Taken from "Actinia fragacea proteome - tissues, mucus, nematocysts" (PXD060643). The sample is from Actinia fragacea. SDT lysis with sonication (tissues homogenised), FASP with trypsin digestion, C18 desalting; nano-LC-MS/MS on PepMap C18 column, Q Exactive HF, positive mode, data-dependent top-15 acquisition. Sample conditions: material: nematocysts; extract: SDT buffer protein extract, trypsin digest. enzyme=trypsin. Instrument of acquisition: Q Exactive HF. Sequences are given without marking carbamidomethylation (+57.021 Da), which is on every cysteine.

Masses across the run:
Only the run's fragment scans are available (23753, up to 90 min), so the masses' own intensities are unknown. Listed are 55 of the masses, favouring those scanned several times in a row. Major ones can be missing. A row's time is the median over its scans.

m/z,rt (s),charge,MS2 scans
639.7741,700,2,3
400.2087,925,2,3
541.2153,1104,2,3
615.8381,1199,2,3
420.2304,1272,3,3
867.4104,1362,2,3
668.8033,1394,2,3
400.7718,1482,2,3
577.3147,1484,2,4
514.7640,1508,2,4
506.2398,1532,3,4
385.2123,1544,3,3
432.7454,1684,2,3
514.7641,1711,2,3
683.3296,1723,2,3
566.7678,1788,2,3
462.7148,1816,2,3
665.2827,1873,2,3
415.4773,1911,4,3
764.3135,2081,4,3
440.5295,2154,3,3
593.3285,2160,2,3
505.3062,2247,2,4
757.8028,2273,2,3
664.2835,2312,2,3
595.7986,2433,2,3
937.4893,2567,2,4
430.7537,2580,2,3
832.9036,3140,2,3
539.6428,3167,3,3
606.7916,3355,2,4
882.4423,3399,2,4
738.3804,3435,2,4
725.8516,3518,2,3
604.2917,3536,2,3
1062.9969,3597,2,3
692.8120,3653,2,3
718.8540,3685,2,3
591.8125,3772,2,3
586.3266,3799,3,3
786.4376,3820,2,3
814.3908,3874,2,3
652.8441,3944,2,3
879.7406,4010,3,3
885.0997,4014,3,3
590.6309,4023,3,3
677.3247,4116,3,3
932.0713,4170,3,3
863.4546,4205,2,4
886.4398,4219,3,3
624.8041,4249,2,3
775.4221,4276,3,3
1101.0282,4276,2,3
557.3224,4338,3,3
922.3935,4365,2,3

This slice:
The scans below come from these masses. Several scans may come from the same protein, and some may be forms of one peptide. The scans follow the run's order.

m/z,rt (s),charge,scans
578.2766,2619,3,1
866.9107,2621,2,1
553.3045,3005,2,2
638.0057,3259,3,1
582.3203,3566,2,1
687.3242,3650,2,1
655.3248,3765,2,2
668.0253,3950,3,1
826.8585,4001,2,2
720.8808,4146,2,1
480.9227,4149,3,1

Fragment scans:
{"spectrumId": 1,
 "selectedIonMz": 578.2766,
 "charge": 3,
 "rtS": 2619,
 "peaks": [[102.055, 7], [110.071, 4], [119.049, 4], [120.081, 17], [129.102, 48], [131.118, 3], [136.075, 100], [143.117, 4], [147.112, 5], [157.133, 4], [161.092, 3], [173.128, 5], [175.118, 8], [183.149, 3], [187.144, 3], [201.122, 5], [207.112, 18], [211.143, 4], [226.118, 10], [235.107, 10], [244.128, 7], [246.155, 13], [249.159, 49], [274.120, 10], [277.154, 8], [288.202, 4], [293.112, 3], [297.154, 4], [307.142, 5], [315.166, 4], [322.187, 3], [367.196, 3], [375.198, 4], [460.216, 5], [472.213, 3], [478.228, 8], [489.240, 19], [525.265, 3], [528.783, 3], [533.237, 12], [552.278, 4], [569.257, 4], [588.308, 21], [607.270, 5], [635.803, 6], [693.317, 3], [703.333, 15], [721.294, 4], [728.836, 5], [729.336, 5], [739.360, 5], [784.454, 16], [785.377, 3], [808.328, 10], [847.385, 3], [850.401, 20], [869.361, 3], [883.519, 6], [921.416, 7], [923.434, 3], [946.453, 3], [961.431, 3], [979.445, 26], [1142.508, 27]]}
Call: YLADKYQ(+0.98)FDVNEAR, 0.99
Ions assigned:
- 102.055: Imm-E
- 120.081: Imm-F
- 136.075: Imm-Y
- 175.118: y1
- 244.128: internal-DK
- 246.155: y2
- 249.159: a2
- 277.154: b2
- 293.112: internal-YQ(+0.98)
- 315.166: internal-ADK
- 375.198: y3
- 472.213: y4-17
- 478.228: internal-ADKY
- 489.240: y4
- 588.308: y5
- 635.803: y10^2
- 693.317: y11^2
- 703.333: y6
- 728.836: y12^2
- 729.336: y12^2 isotope
- 785.377: y13^2
- 850.401: y7
- 961.431: y8-18
- 979.445: y8
- 1142.508: y9

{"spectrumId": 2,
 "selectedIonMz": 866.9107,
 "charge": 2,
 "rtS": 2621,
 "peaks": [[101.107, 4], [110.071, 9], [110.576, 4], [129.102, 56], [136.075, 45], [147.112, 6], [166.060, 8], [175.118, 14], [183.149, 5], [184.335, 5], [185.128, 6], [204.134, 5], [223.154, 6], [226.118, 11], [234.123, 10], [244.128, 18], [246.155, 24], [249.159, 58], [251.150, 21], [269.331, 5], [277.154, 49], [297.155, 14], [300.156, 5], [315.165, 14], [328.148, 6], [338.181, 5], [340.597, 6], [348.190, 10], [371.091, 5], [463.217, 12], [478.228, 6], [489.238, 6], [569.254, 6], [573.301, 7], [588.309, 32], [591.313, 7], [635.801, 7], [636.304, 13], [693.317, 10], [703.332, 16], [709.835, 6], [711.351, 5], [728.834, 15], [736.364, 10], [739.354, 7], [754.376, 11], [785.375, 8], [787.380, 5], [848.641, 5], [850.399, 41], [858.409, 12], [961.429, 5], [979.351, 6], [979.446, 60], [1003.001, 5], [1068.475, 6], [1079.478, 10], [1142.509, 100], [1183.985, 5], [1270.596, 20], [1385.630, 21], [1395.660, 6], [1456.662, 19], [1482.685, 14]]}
Same neutral mass as scan 1, in a different charge state and at about the same time. Recurring here: scan 1's y6, y7, y8, y9, y10^2, y11^2, y12^2 and y13^2.
Call: YLADKYQ(+0.98)FDVNEAR, 0.99
Ions assigned:
- 101.107: Imm-K
- 136.075: Imm-Y
- 175.118: y1
- 185.128: internal-LA
- 244.128: internal-DK
- 246.155: y2
- 249.159: a2
- 277.154: b2
- 300.156: internal-LAD
- 315.165: internal-ADK
- 348.190: b3
- 463.217: b4
- 478.228: internal-ADKY
- 489.238: y4
- 573.301: b5-18
- 588.309: y5
- 591.313: b5
- 635.801: y10^2
- 693.317: y11^2
- 703.332: y6
- 728.834: y12^2
- 736.364: b6-18
- 754.376: b6
- 785.375: y13^2
- 850.399: y7
- 858.409: p-17^2
- 961.429: y8-18
- 979.446: y8
- 1142.509: y9
- 1270.596: y10
- 1385.630: y11
- 1456.662: y12

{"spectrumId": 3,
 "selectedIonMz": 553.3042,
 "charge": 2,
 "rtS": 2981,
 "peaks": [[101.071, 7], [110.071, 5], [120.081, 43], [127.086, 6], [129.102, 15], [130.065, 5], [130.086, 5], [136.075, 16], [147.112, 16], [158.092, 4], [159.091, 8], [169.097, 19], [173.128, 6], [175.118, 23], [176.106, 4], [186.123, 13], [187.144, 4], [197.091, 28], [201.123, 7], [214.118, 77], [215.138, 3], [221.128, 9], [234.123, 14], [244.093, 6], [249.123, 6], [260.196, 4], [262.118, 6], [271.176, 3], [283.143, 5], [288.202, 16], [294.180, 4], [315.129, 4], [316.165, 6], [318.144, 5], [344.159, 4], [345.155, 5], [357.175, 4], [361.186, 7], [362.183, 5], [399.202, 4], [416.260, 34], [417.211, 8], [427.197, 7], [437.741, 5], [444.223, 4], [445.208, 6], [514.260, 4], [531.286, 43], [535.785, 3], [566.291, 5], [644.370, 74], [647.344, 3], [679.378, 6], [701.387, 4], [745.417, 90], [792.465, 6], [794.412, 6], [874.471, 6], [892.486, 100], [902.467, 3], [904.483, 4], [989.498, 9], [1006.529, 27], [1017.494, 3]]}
Call: VNFTIDQIR, 0.99
Ions assigned:
- 101.071: Imm-Q
- 120.081: Imm-F
- 158.092: y1-17
- 175.118: y1
- 186.123: a2
- 187.144: internal-TI-28
- 197.091: b2-17
- 214.118: b2
- 215.138: internal-TI
- 221.128: internal-FT-28
- 234.123: internal-NF-28
- 244.093: internal-DQ
- 249.123: internal-FT
- 262.118: internal-NF
- 271.176: y2-17
- 288.202: y2
- 344.159: b3-17
- 357.175: internal-IDQ
- 361.186: b3
- 416.260: y3
- 437.741: y7-18^2
- 444.223: b4-18
- 445.208: b4-17
- 514.260: y4-17
- 531.286: y4
- 644.370: y5
- 745.417: y6
- 874.471: y7-18
- 892.486: y7
- 989.498: y8-17
- 1006.529: y8

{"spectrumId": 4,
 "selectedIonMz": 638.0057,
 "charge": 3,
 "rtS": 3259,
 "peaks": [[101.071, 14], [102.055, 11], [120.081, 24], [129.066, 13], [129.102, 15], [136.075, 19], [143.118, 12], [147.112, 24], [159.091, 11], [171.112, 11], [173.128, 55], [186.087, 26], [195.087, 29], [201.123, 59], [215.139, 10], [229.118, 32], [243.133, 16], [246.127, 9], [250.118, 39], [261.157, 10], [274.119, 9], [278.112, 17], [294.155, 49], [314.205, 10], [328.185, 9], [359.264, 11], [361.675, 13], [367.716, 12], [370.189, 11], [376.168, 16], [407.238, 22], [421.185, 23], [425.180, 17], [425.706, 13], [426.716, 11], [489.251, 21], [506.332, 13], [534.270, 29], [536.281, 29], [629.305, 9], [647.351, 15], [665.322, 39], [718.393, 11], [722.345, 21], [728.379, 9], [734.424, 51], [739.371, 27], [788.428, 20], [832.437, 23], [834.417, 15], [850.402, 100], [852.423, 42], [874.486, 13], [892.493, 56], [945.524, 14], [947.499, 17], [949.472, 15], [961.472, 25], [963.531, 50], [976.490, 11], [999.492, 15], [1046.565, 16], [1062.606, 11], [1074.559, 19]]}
Call: GHVIEEGQVAGTPMFLVK, 0.99
Ions assigned:
- 101.071: Imm-Q
- 102.055: Imm-E
- 120.081: Imm-F
- 129.066: internal-AG
- 129.102: y1-18
- 143.118: internal-VA-28
- 147.112: y1
- 171.112: internal-VA
- 186.087: internal-GQ
- 195.087: b2
- 215.139: internal-IE-28
- 243.133: internal-IE
- 261.157: internal-FL
- 294.155: b3
- 359.264: y3
- 361.675: b7^2
- 367.716: y6^2
- 376.168: internal-PMF
- 407.238: b4
- 425.706: b8^2
- 489.251: internal-PMFL
- 506.332: y4
- 536.281: b5
- 665.322: b6
- 722.345: b7
- 734.424: y6
- 850.402: b8
- 874.486: y8-18
- 892.493: y8
- 945.524: y9-18
- 949.472: b9
- 963.531: y9
- 1062.606: y10

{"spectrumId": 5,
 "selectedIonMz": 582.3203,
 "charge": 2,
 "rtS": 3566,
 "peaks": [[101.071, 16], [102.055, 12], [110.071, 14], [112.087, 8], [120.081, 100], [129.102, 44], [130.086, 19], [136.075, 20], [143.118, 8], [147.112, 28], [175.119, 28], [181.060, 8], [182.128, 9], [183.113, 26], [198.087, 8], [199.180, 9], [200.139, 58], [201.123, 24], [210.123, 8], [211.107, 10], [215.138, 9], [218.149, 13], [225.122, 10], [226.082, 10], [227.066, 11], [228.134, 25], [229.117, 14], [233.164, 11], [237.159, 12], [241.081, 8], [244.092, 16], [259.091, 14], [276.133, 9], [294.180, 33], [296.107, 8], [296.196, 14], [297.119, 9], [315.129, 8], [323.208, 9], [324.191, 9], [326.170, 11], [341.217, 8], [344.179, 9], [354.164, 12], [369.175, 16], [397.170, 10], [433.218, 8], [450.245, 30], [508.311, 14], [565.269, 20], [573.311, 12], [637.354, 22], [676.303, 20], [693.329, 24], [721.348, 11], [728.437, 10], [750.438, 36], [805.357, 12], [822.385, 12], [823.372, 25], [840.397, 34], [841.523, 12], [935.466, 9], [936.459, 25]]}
Call: QDAVIETIFK, 0.99
Ions assigned:
- 101.071: a1
- 102.055: Imm-E
- 120.081: Imm-F
- 129.102: y1-18
- 130.086: y1-17
- 147.112: y1
- 226.082: b2-18
- 227.066: b2-17
- 244.092: b2
- 294.180: y2
- 297.119: b3-18
- 315.129: b3
- 326.170: internal-IET-18
- 344.179: internal-IET
- 397.170: b4-17
- 508.311: y4
- 573.311: p-18^2
- 637.354: y5
- 750.438: y6

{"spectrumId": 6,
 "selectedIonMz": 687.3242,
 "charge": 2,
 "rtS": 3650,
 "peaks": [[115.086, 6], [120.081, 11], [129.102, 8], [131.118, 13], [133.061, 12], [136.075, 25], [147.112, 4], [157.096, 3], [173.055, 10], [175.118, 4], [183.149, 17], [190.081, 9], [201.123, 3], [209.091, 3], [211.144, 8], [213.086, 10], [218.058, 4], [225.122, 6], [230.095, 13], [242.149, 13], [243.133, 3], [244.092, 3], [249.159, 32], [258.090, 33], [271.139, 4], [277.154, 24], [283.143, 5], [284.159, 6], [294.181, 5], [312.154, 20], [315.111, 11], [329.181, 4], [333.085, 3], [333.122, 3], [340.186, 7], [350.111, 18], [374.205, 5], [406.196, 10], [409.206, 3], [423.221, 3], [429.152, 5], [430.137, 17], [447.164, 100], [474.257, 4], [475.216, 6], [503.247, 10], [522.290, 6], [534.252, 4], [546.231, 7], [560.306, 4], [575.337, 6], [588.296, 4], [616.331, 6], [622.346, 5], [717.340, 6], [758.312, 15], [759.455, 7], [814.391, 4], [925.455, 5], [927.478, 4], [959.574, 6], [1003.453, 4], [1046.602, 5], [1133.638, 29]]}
Call: YIEPIPDVPCGN, 0.99
Ions assigned:
- 133.061: y1
- 136.075: Imm-Y
- 173.055: y2-17
- 183.149: internal-PI-28
- 190.081: y2
- 211.144: internal-PI
- 213.086: internal-PD
- 218.058: internal-CG
- 225.122: internal-IE-18
- 230.095: internal-PC-28
- 243.133: internal-IE
- 249.159: a2
- 258.090: internal-PC
- 277.154: b2
- 312.154: internal-PDV
- 315.111: internal-PCG
- 333.085: y3-17
- 340.186: internal-IEP
- 350.111: y3
- 406.196: b3
- 409.206: internal-PDVP
- 423.221: internal-PIPD
- 429.152: y4-18
- 430.137: y4-17
- 447.164: y4
- 503.247: b4
- 522.290: internal-PIPDV
- 546.231: y5
- 616.331: b5
- 758.312: y7
- 927.478: b8

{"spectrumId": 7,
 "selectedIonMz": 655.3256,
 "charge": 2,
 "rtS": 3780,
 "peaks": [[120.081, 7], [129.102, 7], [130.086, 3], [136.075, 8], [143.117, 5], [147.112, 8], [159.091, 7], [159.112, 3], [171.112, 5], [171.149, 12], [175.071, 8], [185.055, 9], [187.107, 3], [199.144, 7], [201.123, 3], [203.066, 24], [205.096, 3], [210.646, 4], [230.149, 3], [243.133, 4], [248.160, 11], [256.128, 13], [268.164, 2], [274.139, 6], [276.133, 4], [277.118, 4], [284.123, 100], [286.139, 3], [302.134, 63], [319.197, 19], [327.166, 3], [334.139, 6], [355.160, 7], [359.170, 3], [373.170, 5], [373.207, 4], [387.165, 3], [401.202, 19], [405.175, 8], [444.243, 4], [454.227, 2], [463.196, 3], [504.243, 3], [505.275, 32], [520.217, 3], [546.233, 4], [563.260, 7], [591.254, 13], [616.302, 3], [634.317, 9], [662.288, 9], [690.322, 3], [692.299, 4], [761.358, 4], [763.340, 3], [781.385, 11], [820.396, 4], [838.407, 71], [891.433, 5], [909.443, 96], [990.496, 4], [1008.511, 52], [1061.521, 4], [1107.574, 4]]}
Call: DSVVAGFEWATK, 0.99
Ions assigned:
- 120.081: Imm-F
- 129.102: y1-18
- 130.086: y1-17
- 143.117: internal-VA-28
- 147.112: y1
- 159.091: Imm-W
- 159.112: internal-SV-28
- 171.112: internal-VA
- 171.149: internal-VV-28
- 175.071: a2
- 185.055: b2-18
- 187.107: internal-SV
- 199.144: internal-VV
- 203.066: b2
- 205.096: internal-GF
- 230.149: y2-18
- 248.160: y2
- 274.139: a3
- 276.133: internal-AGF
- 277.118: internal-FE
- 284.123: b3-18
- 302.134: b3
- 319.197: y3
- 334.139: internal-GFE
- 359.170: internal-WAT
- 373.207: a4
- 387.165: internal-EWA
- 401.202: b4
- 405.175: internal-AGFE
- 454.227: b5-18
- 463.196: internal-FEW
- 505.275: y4
- 520.217: internal-GFEW
- 616.302: y5-18
- 634.317: y5
- 781.385: y6
- 820.396: y7-18
- 838.407: y7
- 891.433: y8-18
- 909.443: y8
- 990.496: y9-18
- 1008.511: y9
- 1107.574: y10

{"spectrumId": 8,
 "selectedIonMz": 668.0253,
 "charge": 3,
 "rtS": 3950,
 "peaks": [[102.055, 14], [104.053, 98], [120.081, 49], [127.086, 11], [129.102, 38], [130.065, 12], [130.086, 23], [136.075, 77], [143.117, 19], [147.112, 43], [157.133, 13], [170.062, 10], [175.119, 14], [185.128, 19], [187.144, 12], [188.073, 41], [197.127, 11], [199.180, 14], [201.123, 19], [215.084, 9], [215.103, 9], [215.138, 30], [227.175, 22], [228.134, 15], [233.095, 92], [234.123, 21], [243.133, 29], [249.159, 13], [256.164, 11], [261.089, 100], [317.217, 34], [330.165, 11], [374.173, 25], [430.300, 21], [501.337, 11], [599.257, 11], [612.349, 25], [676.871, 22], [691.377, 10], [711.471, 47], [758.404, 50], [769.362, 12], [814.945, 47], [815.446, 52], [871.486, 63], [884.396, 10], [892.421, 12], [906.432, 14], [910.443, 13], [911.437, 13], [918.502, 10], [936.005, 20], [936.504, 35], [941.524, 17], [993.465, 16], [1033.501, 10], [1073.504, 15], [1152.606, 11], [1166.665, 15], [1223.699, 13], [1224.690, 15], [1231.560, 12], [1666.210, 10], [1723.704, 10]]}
Call: MELLYEGPKDDPIALGIK, 0.99
Ions assigned:
- 102.055: Imm-E
- 104.053: Imm-M
- 129.102: y1-18
- 130.086: y1-17
- 136.075: Imm-Y
- 147.112: y1
- 157.133: internal-IA-28
- 185.128: internal-IA
- 199.180: internal-LL-28
- 215.138: internal-EL-28
- 227.175: internal-LL
- 233.095: a2
- 243.133: internal-EL
- 261.089: b2
- 317.217: y3
- 374.173: b3
- 430.300: y4
- 501.337: y5
- 612.349: y12^2
- 676.871: y13^2
- 711.471: y7
- 758.404: y14^2
- 814.945: y15^2
- 815.446: y15^2 isotope
- 871.486: y16^2
- 936.005: y17^2
- 936.504: y17^2 isotope
- 941.524: y9
- 1166.665: y11
- 1223.699: y12

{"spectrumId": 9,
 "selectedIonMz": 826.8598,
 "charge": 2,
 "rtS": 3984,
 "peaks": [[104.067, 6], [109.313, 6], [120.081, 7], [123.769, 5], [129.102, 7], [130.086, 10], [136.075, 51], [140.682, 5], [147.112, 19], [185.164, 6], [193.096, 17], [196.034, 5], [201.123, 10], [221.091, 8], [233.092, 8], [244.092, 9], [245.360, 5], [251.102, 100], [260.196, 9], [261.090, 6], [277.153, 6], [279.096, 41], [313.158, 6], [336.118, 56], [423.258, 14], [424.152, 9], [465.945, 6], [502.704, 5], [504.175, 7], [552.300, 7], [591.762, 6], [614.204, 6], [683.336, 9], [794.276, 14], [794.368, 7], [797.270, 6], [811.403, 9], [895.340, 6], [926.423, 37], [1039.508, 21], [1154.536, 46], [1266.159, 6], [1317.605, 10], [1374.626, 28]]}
Call: DYGYDIDQMEYLK, 0.99
Ions assigned:
- 129.102: y1-18
- 130.086: y1-17
- 136.075: Imm-Y
- 147.112: y1
- 193.096: internal-YG-28
- 221.091: internal-YG
- 244.092: internal-DQ
- 251.102: a2
- 260.196: y2
- 261.090: b2-18
- 277.153: internal-YL
- 279.096: b2
- 336.118: b3
- 423.258: y3
- 424.152: internal-MEY
- 504.175: internal-DQME
- 552.300: y4
- 614.204: b5
- 683.336: y5
- 794.368: y6-17
- 811.403: y6
- 926.423: y7
- 1039.508: y8
- 1154.536: y9
- 1317.605: y10
- 1374.626: y11

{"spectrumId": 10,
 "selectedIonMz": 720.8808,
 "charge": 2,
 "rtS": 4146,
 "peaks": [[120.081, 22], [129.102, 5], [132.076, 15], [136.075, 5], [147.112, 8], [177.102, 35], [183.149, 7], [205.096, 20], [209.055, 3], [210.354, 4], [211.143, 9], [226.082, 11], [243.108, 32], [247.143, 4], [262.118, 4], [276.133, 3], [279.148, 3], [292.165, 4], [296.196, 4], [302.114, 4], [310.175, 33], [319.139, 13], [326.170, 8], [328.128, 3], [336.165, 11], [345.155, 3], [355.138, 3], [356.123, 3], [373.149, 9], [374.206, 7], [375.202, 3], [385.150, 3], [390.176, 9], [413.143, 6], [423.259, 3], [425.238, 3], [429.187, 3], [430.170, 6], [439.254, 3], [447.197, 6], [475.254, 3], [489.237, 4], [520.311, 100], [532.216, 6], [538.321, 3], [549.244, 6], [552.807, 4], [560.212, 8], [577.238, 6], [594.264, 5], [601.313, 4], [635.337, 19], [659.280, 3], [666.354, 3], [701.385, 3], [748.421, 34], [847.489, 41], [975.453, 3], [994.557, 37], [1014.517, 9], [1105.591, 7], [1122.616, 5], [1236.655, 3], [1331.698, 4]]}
Call: GFNQFVLDPIYK, 0.99
Ions assigned:
- 120.081: Imm-F
- 129.102: y1-18
- 136.075: Imm-Y
- 147.112: y1
- 177.102: a2
- 183.149: internal-PI-28
- 205.096: b2
- 211.143: internal-PI
- 243.108: internal-NQ
- 247.143: internal-FV
- 262.118: internal-FN
- 276.133: internal-QF
- 292.165: y2-18
- 302.114: b3-17
- 310.175: y2
- 319.139: b3
- 326.170: internal-LDP
- 374.206: internal-PIY
- 375.202: internal-QFV
- 390.176: internal-FNQ
- 423.259: y3
- 425.238: internal-VLDP
- 429.187: b4-18
- 430.170: b4-17
- 439.254: internal-LDPI
- 447.197: b4
- 475.254: internal-FVLD
- 520.311: y4
- 552.807: y9-18^2
- 577.238: b5-17
- 594.264: b5
- 635.337: y5
- 748.421: y6
- 847.489: y7
- 994.557: y8
- 1105.591: y9-17
- 1122.616: y9
- 1236.655: y10

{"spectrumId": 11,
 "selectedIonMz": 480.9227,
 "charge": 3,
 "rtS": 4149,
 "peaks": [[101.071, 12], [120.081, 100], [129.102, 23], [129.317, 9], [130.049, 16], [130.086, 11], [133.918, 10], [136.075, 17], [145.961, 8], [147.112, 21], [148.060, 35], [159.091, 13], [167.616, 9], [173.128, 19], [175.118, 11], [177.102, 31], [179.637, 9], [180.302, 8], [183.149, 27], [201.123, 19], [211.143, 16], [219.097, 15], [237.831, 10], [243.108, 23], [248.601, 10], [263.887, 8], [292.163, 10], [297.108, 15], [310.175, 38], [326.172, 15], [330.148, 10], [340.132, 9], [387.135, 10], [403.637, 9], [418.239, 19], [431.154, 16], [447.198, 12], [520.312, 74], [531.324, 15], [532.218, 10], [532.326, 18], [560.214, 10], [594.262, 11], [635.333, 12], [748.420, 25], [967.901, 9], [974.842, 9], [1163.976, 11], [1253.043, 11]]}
The same neutral mass as scan 10, in a different charge state and at about the same time. Recurring here: that scan's b4, b5, y1, y2, y4, y5 and y6.
Call: GFNQFVLDPIYK, 0.99
Ions assigned:
- 101.071: Imm-Q
- 120.081: Imm-F
- 129.102: y1-18
- 130.086: y1-17
- 136.075: Imm-Y
- 147.112: y1
- 177.102: a2
- 183.149: internal-PI-28
- 211.143: internal-PI
- 243.108: internal-NQ
- 292.163: y2-18
- 310.175: y2
- 326.172: internal-LDP
- 447.198: b4
- 520.312: y4
- 594.262: b5
- 635.333: y5
- 748.420: y6

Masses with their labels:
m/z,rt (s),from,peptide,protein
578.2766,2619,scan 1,YLADKYQ(+0.98)FDVNEAR,Translation elongation factor 2-like (A0A6P8HY58)
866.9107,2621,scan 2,YLADKYQ(+0.98)FDVNEAR,Translation elongation factor 2-like (A0A6P8HY58)
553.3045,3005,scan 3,VNFTIDQIR,Translation elongation factor 2-like (A0A6P8HY58)
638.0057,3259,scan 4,GHVIEEGQVAGTPMFLVK,Translation elongation factor 2-like (A0A6P8HY58)
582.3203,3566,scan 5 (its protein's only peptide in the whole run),QDAVIETIFK,Uncharacterized protein LOC116296472 (A0A6P8I5T8) (rests on one peptide)
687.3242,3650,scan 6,YIEPIPDVPCGN,Translation elongation factor 2-like (A0A6P8HY58)
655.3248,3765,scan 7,DSVVAGFEWATK,Translation elongation factor 2-like (A0A6P8HY58)
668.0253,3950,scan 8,MELLYEGPKDDPIALGIK,Translation elongation factor 2-like (A0A6P8HY58)
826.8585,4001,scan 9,DYGYDIDQMEYLK,RNA-binding protein Luc7-like 1 isoform X1 (A0A6P8H0L2)
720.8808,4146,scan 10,GFNQFVLDPIYK,Translation elongation factor 2-like (A0A6P8HY58)
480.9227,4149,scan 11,GFNQFVLDPIYK,Translation elongation factor 2-like (A0A6P8HY58)

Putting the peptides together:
- Scans 1, 2, 3, 4, 6, 7, 8, 10 and 11: 7 peptides of Translation elongation factor 2-like (LOC116294198, A0A6P8HY58, Actinia tenebrosa). These scans cover residues 2-10, 271-282, 352-369, 440-451, 617-630, 660-671 and 751-768 of its 841 residues.